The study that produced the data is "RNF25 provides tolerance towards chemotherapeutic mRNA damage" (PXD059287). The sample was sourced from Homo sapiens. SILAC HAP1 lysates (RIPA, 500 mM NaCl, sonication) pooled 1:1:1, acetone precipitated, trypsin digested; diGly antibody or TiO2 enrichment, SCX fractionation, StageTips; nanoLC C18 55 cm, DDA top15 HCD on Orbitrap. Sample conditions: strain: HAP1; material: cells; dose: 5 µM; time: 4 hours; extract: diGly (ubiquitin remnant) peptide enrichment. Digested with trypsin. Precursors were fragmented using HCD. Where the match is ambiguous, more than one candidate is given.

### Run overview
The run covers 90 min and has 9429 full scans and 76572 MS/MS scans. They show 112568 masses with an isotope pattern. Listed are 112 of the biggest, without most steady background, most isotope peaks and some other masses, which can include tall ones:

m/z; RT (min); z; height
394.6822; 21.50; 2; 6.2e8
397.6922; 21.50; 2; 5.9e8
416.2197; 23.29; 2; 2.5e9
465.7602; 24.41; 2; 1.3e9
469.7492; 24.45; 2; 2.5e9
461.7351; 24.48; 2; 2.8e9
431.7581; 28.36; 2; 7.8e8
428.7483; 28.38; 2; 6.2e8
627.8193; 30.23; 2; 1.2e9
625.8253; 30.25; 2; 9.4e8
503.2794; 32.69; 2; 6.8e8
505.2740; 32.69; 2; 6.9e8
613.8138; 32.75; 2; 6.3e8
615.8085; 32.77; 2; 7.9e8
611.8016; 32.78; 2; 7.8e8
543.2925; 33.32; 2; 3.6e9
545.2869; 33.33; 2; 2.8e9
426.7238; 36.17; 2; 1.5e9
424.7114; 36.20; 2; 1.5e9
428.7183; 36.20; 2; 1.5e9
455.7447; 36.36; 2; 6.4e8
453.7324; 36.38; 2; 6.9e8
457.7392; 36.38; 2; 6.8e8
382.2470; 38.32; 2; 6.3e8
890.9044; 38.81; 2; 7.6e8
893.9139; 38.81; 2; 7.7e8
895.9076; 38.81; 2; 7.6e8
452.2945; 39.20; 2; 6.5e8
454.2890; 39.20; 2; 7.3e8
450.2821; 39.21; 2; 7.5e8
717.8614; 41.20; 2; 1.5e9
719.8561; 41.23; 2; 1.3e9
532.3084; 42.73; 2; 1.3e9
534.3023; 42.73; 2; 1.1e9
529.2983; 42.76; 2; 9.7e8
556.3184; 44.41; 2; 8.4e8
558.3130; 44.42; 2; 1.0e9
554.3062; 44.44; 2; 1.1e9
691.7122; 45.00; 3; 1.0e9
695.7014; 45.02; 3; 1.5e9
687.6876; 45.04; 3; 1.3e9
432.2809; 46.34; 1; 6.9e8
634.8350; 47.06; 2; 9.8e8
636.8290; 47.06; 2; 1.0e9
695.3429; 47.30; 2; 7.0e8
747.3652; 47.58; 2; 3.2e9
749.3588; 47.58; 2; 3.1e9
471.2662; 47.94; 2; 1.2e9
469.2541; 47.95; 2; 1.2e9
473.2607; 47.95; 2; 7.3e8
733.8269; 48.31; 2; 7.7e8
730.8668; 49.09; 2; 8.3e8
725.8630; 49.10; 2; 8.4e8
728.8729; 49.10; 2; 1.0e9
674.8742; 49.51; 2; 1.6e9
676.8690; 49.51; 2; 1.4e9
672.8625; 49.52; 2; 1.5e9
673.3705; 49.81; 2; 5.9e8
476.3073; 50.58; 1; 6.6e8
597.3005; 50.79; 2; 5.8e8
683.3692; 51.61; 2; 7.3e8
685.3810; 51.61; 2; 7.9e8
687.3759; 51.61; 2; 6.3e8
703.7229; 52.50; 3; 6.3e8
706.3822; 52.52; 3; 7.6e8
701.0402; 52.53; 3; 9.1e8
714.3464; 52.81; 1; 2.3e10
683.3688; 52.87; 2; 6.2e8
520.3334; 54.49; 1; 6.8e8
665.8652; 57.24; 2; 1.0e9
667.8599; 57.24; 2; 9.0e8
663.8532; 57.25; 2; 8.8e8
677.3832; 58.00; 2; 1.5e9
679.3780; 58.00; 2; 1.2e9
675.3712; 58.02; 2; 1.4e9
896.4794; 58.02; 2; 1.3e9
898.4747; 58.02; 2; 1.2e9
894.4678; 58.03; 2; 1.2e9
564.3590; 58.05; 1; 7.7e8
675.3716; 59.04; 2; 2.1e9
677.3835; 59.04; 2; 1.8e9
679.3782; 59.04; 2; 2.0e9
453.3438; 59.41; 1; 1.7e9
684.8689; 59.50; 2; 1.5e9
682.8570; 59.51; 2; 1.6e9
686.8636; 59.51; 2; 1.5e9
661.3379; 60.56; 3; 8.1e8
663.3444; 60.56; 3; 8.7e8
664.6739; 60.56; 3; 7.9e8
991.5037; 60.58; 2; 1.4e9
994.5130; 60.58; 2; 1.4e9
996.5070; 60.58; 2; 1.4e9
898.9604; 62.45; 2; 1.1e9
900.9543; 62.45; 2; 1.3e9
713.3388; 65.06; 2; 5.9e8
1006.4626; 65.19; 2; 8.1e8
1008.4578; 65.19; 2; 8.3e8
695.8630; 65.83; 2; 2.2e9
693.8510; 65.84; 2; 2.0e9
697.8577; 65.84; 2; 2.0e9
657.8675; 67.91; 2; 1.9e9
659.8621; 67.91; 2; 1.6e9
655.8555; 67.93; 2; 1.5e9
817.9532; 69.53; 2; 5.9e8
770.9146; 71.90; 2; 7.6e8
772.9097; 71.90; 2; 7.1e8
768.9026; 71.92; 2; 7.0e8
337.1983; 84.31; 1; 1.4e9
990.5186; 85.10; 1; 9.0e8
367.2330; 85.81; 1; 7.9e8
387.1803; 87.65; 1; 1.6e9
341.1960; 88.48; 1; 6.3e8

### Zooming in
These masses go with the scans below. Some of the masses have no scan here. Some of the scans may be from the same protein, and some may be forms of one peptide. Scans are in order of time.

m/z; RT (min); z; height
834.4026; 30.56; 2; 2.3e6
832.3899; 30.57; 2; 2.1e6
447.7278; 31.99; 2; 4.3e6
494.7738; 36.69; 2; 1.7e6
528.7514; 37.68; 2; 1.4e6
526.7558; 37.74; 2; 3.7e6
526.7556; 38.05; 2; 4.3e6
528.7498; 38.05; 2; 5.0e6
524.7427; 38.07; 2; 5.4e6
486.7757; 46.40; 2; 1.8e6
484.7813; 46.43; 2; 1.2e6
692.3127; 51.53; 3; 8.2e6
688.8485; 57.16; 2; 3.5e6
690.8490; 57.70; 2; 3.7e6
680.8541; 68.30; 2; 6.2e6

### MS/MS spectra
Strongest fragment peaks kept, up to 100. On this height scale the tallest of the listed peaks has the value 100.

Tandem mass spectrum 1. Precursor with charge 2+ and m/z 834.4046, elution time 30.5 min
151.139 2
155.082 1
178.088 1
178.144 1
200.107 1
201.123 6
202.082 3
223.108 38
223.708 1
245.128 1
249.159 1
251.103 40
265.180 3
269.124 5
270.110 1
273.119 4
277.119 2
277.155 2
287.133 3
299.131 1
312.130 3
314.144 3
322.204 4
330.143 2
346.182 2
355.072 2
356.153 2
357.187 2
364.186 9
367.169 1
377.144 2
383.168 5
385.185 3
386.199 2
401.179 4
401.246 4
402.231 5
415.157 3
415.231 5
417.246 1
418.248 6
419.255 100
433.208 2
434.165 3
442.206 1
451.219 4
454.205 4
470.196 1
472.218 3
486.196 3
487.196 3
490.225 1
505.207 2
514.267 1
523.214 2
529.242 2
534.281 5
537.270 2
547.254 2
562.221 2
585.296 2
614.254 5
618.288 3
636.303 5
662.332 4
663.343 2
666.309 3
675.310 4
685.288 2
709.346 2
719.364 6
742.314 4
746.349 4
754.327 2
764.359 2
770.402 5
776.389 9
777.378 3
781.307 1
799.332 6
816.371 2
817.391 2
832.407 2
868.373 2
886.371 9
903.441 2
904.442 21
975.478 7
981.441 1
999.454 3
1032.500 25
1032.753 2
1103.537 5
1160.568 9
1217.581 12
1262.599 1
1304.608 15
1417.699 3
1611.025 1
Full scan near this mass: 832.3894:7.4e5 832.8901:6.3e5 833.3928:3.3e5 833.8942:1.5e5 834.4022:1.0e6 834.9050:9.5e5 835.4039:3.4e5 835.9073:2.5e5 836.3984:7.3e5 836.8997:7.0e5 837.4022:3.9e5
Interpretation: SYLSGGAGAAGGGGADPGNK[+4.0251] 99%
Protein: Transcriptional repressor protein YY1 (YY1, P25490)
Peak annotations:
ion	m/z
y1	151.139
int PG	155.082
int LS	201.123
int SGG	202.082
a2	223.108
int YL-CO	249.159
b2	251.103
y2	265.180
int PGN	269.124
int DPG	270.110
int SGGA	273.119
int YL	277.155
y3	322.204
b3-H2O	346.182
b3	364.186
y4-H2O	401.246
y4-NH3	402.231
y4	419.255
b4-H2O	433.208
b4	451.219
b5-H2O	490.225
y5	534.281
b6-H2O	547.254
b7-H2O	618.288
b7	636.303
y7	662.332
b8-H2O	675.310
y18++	709.346
y8	719.364
b9-H2O	746.349
b9	764.359
y9	776.389
y10-NH3	816.371
b10-H2O	817.391
y11	904.442
y12	975.478
y13	1032.500
y14	1103.537
y15	1160.568
y16	1217.581
y17	1304.608
y18	1417.699

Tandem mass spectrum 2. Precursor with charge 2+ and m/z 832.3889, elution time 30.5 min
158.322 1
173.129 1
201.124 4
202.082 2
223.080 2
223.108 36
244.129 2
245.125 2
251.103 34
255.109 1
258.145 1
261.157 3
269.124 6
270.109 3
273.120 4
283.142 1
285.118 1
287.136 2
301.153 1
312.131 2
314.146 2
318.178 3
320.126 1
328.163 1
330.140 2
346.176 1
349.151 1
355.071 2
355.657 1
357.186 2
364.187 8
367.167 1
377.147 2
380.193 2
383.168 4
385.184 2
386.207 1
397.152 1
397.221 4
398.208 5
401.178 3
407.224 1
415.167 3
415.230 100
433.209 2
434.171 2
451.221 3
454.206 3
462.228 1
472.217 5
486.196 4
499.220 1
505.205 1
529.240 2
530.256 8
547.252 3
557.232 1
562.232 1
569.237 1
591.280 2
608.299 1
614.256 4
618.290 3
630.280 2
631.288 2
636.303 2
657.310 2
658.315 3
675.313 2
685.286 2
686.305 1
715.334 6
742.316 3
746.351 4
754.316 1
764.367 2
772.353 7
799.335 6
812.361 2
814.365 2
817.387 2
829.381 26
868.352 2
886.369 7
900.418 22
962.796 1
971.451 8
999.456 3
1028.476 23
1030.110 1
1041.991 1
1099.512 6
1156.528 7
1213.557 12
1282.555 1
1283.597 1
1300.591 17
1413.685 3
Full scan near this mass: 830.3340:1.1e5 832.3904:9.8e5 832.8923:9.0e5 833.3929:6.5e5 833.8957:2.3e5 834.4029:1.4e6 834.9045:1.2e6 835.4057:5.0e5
Against scan 1, the neutral mass is about 4.03 Da lighter. Shared peaks include that scan's b2, b3, b4, b7 and b9. Moved by the same mass: that scan's y2 to 261.157, y3 to 318.178, y4 to 415.230, y5 to 530.256, y7 to 658.315.
Interpretation: SYLSGGAGAAGGGGADPGNK 99%
Protein: Transcriptional repressor protein YY1 (YY1, P25490)
Peak annotations:
ion	m/z
int LS-CO	173.129
int LS	201.124
int SGG	202.082
a2	223.108
y2-NH3	244.129
b2	251.103
int LSG	258.145
y2	261.157
int PGN	269.124
int DPG	270.109
int SGGA	273.120
y3-NH3	301.153
y3	318.178
b3-H2O	346.176
b3	364.187
y4-H2O	397.221
y4-NH3	398.208
y4	415.230
b4-H2O	433.209
b4	451.221
y5	530.256
b6-H2O	547.252
b7-H2O	618.290
b7	636.303
y7	658.315
b8-H2O	675.313
y8	715.334
b9-H2O	746.351
b9	764.367
y9	772.353
y10-NH3	812.361
b10-H2O	817.387
y10	829.381
y11	900.418
y12	971.451
y13	1028.476
y14	1099.512
y15	1156.528
y16	1213.557
y17	1300.591
y18	1413.685

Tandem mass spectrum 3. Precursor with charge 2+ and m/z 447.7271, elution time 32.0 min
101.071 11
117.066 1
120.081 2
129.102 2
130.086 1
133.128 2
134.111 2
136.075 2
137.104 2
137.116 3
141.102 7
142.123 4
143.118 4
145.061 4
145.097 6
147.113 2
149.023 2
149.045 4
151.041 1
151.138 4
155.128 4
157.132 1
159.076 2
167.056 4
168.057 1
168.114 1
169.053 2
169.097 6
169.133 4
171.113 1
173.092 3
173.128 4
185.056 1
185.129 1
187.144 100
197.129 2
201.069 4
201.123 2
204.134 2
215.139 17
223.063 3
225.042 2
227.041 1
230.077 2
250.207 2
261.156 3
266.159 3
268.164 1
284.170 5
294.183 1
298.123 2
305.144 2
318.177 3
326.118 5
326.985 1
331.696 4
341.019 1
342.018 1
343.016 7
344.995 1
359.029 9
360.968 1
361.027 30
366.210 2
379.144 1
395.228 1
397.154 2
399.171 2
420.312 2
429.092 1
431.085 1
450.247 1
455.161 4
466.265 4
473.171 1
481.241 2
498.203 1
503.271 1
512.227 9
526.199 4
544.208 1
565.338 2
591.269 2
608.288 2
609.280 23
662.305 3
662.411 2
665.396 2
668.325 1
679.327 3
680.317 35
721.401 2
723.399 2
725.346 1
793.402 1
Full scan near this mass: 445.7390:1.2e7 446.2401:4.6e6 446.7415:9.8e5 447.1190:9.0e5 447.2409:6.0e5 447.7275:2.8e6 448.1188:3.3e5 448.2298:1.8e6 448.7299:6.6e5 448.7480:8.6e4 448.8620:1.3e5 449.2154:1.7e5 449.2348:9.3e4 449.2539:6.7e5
Interpretation: TIAC[+125.0477]PHK 85%; alternatively TIAPC[+125.0477]HK 5%
These differ by one swap of neighbours.
Protein: Transcriptional repressor protein YY1 (YY1, P25490)
Peak annotations for the leading candidate:
ion	m/z
y1-H2O	129.102
y1-NH3	130.086
y1	147.113
int IA-CO	157.132
int IA	185.129
a2	187.144
b2-H2O	197.129
b2	215.139
y2-H2O	266.159
b3-H2O	268.164
y2	284.170
int C[+125.0477]P-CO	298.123
y4++	305.144
int C[+125.0477]P	326.118
int AC[+125.0477]P	397.154
y4-H2O	591.269
y4	609.280
y5	680.317
y6	793.402

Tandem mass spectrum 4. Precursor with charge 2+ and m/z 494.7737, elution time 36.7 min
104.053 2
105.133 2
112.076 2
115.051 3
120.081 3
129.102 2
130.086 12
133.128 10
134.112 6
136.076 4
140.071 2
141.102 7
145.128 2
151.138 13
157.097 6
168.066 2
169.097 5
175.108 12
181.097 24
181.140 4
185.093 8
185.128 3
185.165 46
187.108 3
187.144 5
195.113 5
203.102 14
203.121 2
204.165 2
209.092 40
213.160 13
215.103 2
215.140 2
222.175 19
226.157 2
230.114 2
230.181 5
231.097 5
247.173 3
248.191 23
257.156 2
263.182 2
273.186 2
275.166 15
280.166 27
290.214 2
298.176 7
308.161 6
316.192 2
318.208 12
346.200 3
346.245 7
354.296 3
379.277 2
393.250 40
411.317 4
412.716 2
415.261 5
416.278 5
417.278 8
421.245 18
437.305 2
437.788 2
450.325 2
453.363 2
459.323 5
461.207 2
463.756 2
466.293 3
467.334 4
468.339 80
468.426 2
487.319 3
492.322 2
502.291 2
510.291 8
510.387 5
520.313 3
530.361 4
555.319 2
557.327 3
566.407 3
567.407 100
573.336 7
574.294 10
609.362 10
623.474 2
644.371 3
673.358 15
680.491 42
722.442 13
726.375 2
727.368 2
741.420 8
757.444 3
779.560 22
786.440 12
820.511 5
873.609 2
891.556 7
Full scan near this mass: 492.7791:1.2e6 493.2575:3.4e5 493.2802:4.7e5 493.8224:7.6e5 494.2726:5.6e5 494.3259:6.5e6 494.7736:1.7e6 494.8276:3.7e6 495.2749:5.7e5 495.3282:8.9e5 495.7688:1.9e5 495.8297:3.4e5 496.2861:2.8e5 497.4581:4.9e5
Interpretation: TTLVIM[+15.9949]ER[+10.0083] 55%
Protein: Importin subunit beta-1 (KPNB1, Q14974), if the peptide is right
Peak annotations:
ion	m/z
Imm-M	104.053
a2	175.108
b2-H2O	185.093
y1	185.128
b2	203.102
b3-H2O	298.176
b3	316.192
b4	415.261
y3	461.207
y4-CH4SO	510.291
y4	574.294
y5-CH4SO	609.362
y5	673.358
y6-CH4SO	722.442
y6	786.440

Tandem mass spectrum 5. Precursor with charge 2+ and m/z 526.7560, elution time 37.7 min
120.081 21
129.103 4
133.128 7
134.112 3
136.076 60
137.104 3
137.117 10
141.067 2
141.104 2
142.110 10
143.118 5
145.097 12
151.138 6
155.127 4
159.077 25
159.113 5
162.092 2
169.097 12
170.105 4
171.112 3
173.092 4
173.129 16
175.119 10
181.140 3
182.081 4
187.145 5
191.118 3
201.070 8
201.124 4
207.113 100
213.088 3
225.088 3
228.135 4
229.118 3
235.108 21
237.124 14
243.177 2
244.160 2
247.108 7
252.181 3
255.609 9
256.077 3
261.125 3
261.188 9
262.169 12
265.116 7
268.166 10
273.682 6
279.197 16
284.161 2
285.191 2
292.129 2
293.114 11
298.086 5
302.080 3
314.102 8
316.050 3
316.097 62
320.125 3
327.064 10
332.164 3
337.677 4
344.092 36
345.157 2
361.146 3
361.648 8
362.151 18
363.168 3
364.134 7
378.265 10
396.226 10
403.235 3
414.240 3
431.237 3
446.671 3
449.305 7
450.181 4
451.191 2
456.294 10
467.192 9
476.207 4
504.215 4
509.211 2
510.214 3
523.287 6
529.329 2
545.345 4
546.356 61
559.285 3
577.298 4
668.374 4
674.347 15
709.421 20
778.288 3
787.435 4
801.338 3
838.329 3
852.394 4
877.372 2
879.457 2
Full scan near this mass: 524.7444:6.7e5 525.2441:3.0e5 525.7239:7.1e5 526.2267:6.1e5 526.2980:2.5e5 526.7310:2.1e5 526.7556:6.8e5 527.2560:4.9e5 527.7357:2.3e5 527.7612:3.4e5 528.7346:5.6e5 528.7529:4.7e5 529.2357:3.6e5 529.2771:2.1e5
Interpretation: DC[+125.0477]YPAVQK[+4.0251] 90%
Protein: Importin subunit beta-1 (KPNB1, Q14974)
Peak annotations:
ion	m/z
y1-H2O	133.128
y1-NH3	134.112
Imm-Y	136.076
y1	151.138
y2-H2O	261.188
y2-NH3	262.169
int PAV	268.166
y5++	273.682
y2	279.197
a2	316.097
int YPA	332.164
b2	344.092
y3	378.265
int PAVQ	396.226
y4	449.305
y5-NH3	529.329
y5	546.356
y6	709.421

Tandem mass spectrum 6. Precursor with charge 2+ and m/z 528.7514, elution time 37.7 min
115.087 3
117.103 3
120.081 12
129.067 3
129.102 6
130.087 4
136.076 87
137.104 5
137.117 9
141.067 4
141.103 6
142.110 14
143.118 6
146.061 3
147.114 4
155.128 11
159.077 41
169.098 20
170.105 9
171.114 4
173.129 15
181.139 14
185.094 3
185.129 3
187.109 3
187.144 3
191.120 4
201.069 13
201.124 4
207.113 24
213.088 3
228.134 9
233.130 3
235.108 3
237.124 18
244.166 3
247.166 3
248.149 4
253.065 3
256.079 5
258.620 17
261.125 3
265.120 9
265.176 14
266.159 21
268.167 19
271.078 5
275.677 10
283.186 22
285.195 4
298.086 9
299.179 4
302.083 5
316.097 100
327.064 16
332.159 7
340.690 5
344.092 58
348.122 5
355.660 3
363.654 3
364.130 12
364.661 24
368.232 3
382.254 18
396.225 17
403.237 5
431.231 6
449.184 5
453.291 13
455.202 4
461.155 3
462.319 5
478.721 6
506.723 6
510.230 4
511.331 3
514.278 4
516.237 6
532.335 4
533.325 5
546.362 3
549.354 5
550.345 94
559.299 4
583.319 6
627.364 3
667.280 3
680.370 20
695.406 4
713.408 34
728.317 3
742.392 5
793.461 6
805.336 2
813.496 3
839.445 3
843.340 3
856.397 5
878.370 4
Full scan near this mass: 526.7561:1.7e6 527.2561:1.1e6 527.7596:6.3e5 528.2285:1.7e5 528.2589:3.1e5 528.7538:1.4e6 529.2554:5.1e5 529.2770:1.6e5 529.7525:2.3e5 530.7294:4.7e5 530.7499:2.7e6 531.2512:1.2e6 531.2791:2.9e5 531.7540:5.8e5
Compared with scan 5, the neutral mass is about 3.99 Da heavier. Shared peaks include scan 5's b2. Moved by the same mass: that scan's y1 to 155.128, y2 to 283.186, y3 to 382.254, y4 to 453.291, y5 to 550.345.
Interpretation: DC[+125.0477]YPAVQK[+8.0142] 90%
Protein: Importin subunit beta-1 (KPNB1, Q14974)
Peak annotations:
ion	m/z
Imm-Y	136.076
y1-H2O	137.117
int PA-CO	141.103
int AV-CO	143.118
y1	155.128
int PA	169.098
int AV	171.114
int VQ	228.134
int YP-CO	233.130
int YP	261.125
y2-H2O	265.176
y2-NH3	266.159
int PAV	268.167
y5++	275.677
y2	283.186
a2	316.097
int YPA	332.159
b2	344.092
y3	382.254
int PAVQ	396.225
int YPAV	431.231
y4	453.291
y5	550.345
y6	713.408

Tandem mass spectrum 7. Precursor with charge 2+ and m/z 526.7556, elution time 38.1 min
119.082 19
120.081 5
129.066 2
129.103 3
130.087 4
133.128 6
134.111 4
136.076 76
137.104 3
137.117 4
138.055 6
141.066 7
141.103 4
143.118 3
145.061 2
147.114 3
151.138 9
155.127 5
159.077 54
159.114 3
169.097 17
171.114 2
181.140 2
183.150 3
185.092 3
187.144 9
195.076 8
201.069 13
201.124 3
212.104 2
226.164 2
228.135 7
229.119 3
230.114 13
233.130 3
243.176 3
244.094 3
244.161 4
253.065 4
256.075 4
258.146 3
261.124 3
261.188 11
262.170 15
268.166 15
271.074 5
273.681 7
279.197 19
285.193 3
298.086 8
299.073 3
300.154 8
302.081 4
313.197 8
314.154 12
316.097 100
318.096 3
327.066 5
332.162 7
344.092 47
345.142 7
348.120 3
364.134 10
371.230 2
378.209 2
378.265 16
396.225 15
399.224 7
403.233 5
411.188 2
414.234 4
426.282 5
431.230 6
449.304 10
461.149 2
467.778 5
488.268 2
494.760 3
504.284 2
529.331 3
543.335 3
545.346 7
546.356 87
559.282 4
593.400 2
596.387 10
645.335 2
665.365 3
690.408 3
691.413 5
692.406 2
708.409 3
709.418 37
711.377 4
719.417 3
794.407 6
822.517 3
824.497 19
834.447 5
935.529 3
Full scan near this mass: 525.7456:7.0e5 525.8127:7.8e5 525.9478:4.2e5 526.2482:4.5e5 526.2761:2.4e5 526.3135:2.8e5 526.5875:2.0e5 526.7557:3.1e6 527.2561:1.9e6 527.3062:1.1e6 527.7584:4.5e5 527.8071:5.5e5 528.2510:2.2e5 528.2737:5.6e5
The same precursor as scan 5 and at about the same time. The peaks in common include scan 5's b2, y1, y2, y3, y4, y5, y5++ and y6.
Interpretation: DC[+125.0477]YPAVQK[+4.0251] 90%
Protein: Importin subunit beta-1 (KPNB1, Q14974)
Peak annotations:
ion	m/z
y1-H2O	133.128
y1-NH3	134.111
Imm-Y	136.076
int PA-CO	141.103
int AV-CO	143.118
y1	151.138
int PA	169.097
int AV	171.114
int VQ	228.135
int YP-CO	233.130
int YP	261.124
y2-H2O	261.188
y2-NH3	262.170
int PAV	268.166
y5++	273.681
y2	279.197
a2	316.097
int YPA	332.162
b2	344.092
y3	378.265
int PAVQ	396.225
int YPAV	431.230
y4	449.304
y5-NH3	529.331
y5	546.356
y6	709.418

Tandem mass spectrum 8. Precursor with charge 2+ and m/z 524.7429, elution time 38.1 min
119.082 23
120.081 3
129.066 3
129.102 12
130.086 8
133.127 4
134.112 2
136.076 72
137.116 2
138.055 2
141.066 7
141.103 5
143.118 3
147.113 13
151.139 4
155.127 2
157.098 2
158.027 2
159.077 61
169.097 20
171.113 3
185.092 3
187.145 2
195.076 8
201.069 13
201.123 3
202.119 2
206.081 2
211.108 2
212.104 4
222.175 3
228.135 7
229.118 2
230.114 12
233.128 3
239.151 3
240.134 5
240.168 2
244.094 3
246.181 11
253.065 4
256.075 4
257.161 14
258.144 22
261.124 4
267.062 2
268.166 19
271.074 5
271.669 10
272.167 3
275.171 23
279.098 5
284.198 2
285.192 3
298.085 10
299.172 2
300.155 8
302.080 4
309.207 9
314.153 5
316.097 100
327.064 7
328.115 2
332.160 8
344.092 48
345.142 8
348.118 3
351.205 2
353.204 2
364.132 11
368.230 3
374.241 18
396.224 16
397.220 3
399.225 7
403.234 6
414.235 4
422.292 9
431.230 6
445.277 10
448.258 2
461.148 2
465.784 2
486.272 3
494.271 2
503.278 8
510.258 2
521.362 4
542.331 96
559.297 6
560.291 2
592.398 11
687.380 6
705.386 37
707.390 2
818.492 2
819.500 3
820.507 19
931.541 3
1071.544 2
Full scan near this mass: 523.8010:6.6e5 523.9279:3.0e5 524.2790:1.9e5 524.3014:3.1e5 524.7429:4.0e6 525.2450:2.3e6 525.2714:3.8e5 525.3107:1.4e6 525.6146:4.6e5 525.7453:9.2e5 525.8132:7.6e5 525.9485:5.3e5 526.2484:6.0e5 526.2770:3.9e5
Against scan 7, the neutral mass is about 4.03 Da lighter. Shared peaks include that scan's b2. Shifted by that mass: scan 7's y1 to 147.113, y2 to 275.171, y3 to 374.241, y4 to 445.277, y5 to 542.331.
Interpretation: DC[+125.0477]YPAVQK 90%
Protein: Importin subunit beta-1 (KPNB1, Q14974)
Peak annotations:
ion	m/z
y1-H2O	129.102
y1-NH3	130.086
Imm-Y	136.076
int PA-CO	141.103
int AV-CO	143.118
y1	147.113
int PA	169.097
int AV	171.113
int VQ	228.135
int YP-CO	233.128
y2-H2O	257.161
y2-NH3	258.144
int YP	261.124
int PAV	268.166
y5++	271.669
y2	275.171
int AVQ	299.172
a2	316.097
int YPA	332.160
b2	344.092
y6++	353.204
y3	374.241
int PAVQ	396.224
int YPAV	431.230
y4	445.277
y5	542.331

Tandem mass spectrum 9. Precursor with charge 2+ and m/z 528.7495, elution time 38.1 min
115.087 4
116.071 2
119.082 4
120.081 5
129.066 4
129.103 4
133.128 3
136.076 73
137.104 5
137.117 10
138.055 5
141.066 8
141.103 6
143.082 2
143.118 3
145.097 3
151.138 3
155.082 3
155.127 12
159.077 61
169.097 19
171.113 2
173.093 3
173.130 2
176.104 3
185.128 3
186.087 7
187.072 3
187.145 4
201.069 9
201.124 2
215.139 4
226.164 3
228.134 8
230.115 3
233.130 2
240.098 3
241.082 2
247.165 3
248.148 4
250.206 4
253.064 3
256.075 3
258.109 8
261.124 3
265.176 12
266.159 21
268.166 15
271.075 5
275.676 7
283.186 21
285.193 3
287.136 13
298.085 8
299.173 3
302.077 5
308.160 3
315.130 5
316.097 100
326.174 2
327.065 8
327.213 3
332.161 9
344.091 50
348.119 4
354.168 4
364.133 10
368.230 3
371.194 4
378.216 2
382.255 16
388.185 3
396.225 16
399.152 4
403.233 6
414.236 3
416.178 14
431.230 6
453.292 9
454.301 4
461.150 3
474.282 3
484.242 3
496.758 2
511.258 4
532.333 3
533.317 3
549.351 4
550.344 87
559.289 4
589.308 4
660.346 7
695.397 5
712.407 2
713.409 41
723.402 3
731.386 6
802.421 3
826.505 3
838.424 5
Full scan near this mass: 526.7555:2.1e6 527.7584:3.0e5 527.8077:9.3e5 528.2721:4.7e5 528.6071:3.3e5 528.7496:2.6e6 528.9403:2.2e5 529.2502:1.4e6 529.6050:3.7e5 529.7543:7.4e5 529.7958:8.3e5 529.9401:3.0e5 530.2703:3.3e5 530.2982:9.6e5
The same precursor as scan 6 and at about the same time. Shared peaks include scan 6's b2, y1, y2, y3, y4, y5, y5++ and y6.
Interpretation: DC[+125.0477]YPAVQK[+8.0142] 90%
Protein: Importin subunit beta-1 (KPNB1, Q14974)
Peak annotations:
ion	m/z
Imm-Y	136.076
y1-H2O	137.117
int PA-CO	141.103
int AV-CO	143.118
y1	155.127
int PA	169.097
int AV	171.113
int VQ	228.134
int YP-CO	233.130
int YP	261.124
y2-H2O	265.176
y2-NH3	266.159
int PAV	268.166
y5++	275.676
y2	283.186
int AVQ	299.173
a2	316.097
int YPA	332.161
b2	344.091
y3	382.255
int PAVQ	396.225
int YPAV	431.230
y4	453.292
y5-NH3	533.317
y5	550.344
y6	713.409

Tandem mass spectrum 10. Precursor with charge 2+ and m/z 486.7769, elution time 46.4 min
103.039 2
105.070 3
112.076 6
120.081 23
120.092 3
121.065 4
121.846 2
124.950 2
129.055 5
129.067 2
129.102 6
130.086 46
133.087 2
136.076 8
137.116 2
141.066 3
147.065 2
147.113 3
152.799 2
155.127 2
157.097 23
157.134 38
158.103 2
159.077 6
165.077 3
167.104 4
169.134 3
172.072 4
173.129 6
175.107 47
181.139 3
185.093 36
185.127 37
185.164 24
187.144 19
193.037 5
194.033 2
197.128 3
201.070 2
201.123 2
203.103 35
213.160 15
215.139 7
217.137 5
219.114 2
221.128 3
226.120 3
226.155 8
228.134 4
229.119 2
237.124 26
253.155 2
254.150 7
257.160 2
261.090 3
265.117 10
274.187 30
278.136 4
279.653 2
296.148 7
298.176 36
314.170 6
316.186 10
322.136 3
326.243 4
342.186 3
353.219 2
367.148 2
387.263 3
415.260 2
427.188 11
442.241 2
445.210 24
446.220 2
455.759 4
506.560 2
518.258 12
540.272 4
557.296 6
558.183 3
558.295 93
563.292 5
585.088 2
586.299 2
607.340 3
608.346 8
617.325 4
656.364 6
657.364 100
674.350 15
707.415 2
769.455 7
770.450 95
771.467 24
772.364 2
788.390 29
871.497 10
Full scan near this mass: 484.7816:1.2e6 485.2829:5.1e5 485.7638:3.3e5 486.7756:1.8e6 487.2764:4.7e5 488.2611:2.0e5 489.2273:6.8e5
Interpretation: TTLVIMER[+10.0083] 99%
Protein: Importin subunit beta-1 (KPNB1, Q14974)
Peak annotations:
ion	m/z
a2	175.107
b2-H2O	185.093
y1	185.127
int LV-CO	185.164
int TL-CO	187.144
int TL-H2O	197.128
b2	203.103
int LV	213.160
int TL	215.139
int ME	261.090
y4++	279.653
b3-H2O	298.176
y2	314.170
b3	316.186
int LVI	326.243
a4	387.263
b4	415.260
y3	445.210
y4	558.295
y5	657.364
y6	770.450
y7	871.497

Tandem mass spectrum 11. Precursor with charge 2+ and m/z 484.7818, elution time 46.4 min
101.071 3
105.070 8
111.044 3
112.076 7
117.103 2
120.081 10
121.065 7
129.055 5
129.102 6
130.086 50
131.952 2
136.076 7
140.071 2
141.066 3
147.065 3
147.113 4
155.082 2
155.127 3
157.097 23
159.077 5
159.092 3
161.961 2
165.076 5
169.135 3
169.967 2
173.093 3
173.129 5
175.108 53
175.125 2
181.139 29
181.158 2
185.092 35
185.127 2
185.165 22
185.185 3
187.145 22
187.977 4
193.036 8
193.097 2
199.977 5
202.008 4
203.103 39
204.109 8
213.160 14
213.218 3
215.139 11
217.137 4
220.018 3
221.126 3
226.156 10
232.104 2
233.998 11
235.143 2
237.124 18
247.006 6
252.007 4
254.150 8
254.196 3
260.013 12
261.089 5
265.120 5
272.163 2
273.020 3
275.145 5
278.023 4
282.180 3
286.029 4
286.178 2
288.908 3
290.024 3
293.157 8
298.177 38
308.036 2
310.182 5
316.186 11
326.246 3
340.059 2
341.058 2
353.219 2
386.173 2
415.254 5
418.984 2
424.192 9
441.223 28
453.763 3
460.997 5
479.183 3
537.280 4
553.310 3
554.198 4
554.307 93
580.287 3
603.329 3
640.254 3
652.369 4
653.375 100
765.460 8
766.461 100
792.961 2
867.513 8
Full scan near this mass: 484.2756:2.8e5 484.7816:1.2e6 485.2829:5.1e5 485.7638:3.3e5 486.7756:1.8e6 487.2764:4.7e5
Compared with scan 10, this peptide measures about 3.99 Da lighter. Shared peaks include scan 10's b2, b3 and b4. Shifted by that mass: scan 10's y1 to 181.139, y2 to 310.182, y3 to 441.223, y4 to 554.307, y5 to 653.375.
Interpretation: TTLVIMER[+6.0201] 99%
Protein: Importin subunit beta-1 (KPNB1, Q14974)
Peak annotations:
ion	m/z
a2	175.108
y1	181.139
b2-H2O	185.092
int LV-CO	185.165
int TL-CO	187.145
b2	203.103
b2 isotope	204.109
int LV	213.160
int TL	215.139
int ME	261.089
y2-NH3	293.157
b3-H2O	298.177
y2	310.182
b3	316.186
int LVI	326.246
b4	415.254
y3-NH3	424.192
y3	441.223
y4-NH3	537.280
y4	554.307
y5	653.375
y6	766.461
y7	867.513

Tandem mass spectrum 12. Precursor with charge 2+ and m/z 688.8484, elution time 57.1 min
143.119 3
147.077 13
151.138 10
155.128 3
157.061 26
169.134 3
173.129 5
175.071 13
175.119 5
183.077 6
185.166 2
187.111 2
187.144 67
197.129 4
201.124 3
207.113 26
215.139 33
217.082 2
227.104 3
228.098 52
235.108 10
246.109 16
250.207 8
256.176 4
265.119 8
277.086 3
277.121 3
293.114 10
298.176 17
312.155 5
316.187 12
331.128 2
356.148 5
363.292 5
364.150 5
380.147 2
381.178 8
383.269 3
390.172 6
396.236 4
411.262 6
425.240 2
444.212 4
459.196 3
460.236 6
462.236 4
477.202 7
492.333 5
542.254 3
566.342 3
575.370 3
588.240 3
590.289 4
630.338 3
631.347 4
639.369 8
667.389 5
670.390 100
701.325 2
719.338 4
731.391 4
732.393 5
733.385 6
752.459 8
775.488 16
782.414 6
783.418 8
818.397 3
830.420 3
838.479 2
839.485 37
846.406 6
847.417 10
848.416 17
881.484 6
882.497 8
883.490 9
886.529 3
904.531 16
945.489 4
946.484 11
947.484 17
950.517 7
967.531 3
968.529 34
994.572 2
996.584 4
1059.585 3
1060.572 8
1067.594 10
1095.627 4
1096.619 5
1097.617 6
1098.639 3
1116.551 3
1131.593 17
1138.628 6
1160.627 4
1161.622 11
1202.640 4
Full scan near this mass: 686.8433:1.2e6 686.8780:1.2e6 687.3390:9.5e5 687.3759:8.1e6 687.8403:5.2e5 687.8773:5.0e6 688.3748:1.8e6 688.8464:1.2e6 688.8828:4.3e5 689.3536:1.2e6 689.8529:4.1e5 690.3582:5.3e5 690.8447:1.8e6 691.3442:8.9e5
Interpretation: SSAYESLM[+15.9949]EIVK[+4.0251] 99%
Protein: Importin subunit beta-1 (KPNB1, Q14974)
Peak annotations:
ion	m/z
a2	147.077
y1	151.138
b2-H2O	157.061
b2	175.071
b3-H2O	228.098
b3	246.109
y2	250.207
y3	363.292
int AYE	364.150
int YES	380.147
int LM[+15.9949]E	390.172
int ESLM[+15.9949]	477.202
y4	492.333
y5-CH4SO	575.370
y5	639.369
y6	752.459
y7-CH4SO	775.488
y7	839.485
y8-CH4SO	904.531
y8-H2O	950.517
y8	968.529
y9-CH4SO	1067.594
y9	1131.593
y10-CH4SO	1138.628
y10	1202.640

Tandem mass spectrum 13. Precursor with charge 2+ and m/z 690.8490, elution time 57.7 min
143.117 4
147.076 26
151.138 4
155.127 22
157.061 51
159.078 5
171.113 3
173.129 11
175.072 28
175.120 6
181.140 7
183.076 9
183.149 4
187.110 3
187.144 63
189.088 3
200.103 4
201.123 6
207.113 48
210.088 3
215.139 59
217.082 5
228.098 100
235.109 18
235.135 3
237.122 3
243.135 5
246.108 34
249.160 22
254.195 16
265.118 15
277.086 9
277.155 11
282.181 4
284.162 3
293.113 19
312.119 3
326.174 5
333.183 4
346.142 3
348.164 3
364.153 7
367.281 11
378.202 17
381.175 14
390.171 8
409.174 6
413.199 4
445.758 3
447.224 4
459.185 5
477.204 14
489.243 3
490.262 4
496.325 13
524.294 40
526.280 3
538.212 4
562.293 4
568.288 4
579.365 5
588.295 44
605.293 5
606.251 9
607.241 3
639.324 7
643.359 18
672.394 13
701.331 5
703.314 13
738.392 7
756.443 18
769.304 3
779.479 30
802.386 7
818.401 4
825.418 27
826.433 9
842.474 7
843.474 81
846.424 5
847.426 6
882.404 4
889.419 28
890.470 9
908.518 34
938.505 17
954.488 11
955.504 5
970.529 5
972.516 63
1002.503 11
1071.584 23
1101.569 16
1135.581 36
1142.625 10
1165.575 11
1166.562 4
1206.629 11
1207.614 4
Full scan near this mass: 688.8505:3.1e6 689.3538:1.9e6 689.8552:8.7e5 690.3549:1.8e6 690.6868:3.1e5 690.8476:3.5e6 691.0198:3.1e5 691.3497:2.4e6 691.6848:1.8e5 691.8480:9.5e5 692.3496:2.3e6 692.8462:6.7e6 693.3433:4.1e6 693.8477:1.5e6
Against scan 12, this peptide measures about 4.00 Da heavier. Recurring here: scan 12's b2 and b3. Moved by the same mass: scan 12's y4 to 496.325, y5 to 643.359, y6 to 756.443, y7 to 843.474, y8 to 972.516.
Interpretation: SSAYESLM[+15.9949]EIVK[+8.0142] 99%
Protein: Importin subunit beta-1 (KPNB1, Q14974)
Peak annotations:
ion	m/z
a2	147.076
y1	155.127
b2-H2O	157.061
b2	175.072
b3-H2O	228.098
b3	246.108
y2	254.195
int AYE-H2O	346.142
int AYE	364.153
y3	367.281
a4	381.175
int LM[+15.9949]E	390.171
b4	409.174
int ESLM[+15.9949]	477.204
y4	496.325
b5	538.212
y9++	568.288
y5-CH4SO	579.365
b6-H2O	607.241
y5	643.359
y6	756.443
y7-CH4SO	779.479
y7	843.474
y8-CH4SO	908.518
y8-NH3	955.504
y8	972.516
y9-CH4SO	1071.584
y9	1135.581
y10-CH4SO	1142.625
y10	1206.629

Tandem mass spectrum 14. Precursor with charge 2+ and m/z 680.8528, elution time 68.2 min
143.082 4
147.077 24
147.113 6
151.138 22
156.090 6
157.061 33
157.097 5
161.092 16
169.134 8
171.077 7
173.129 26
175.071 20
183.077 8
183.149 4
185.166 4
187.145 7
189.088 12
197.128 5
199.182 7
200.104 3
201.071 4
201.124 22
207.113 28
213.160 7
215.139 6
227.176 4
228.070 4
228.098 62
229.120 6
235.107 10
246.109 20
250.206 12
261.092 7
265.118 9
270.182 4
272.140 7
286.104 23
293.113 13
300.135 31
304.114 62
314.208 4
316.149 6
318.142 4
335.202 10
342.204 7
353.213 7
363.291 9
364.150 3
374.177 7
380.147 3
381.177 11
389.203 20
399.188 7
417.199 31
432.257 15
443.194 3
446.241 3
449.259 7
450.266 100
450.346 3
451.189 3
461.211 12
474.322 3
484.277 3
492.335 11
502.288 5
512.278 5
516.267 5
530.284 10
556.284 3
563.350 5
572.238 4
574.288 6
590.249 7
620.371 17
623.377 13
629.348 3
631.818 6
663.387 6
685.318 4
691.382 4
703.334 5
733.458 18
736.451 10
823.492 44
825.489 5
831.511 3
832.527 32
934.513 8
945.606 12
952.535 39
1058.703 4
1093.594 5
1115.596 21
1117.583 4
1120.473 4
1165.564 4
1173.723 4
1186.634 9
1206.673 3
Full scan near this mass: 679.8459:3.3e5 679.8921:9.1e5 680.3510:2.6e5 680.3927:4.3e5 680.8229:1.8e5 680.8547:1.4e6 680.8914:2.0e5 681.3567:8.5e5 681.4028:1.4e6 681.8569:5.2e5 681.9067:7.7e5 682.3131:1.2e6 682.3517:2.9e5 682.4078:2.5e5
Compared with scan 12, this peptide measures about 15.99 Da lighter. Shared peaks include scan 12's b2, b3, y1, y2, y3 and y4. Shifted by that mass: that scan's y5 to 623.377, y7 to 823.492, y8 to 952.535, y9 to 1115.596, y10 to 1186.634.
Interpretation: SSAYESLMEIVK[+4.0251] 99%
Protein: Importin subunit beta-1 (KPNB1, Q14974)
Peak annotations:
ion	m/z
a2	147.077
y1	151.138
b2-H2O	157.061
b2	175.071
b3-H2O	228.098
b3	246.109
y2	250.206
int EIV	342.204
y3	363.291
int AYE	364.150
int LME	374.177
int YES	380.147
y4-H2O	474.322
y4	492.335
y5	623.377
y7	823.492
y8	952.535
y9	1115.596
y10	1186.634

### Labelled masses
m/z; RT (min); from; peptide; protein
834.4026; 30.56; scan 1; SYLSGGAGAAGGGGADPGNK[+4.0251]; YY1
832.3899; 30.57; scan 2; SYLSGGAGAAGGGGADPGNK; YY1
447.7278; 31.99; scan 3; TIAC[+125.0477]PHK; YY1
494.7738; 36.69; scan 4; TTLVIM[+15.9949]ER[+10.0083] (uncertain); KPNB1, if the peptide is right
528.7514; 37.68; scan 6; DC[+125.0477]YPAVQK[+8.0142]; KPNB1
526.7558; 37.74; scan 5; DC[+125.0477]YPAVQK[+4.0251]; KPNB1
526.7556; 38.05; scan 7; DC[+125.0477]YPAVQK[+4.0251]; KPNB1
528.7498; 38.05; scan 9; DC[+125.0477]YPAVQK[+8.0142]; KPNB1
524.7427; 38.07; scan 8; DC[+125.0477]YPAVQK; KPNB1
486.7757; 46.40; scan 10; TTLVIMER[+10.0083]; KPNB1
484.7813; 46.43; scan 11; TTLVIMER[+6.0201]; KPNB1
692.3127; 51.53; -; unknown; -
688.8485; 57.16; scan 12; SSAYESLM[+15.9949]EIVK[+4.0251]; KPNB1
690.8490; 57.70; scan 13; SSAYESLM[+15.9949]EIVK[+8.0142]; KPNB1
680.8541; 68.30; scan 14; SSAYESLMEIVK[+4.0251]; KPNB1

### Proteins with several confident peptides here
- Scans 1, 2 and 3: 2 peptides of Transcriptional repressor protein YY1 (YY1, P25490). These scans cover residues 184-203 and 295-301 of its 414 residues.
- Scans 5, 6, 7, 8, 9, 10, 11, 12, 13 and 14: 3 peptides of Importin subunit beta-1 (KPNB1, Q14974). These scans cover residues 526-537 and 542-557 of its 876 residues. Scan 4 may belong here too.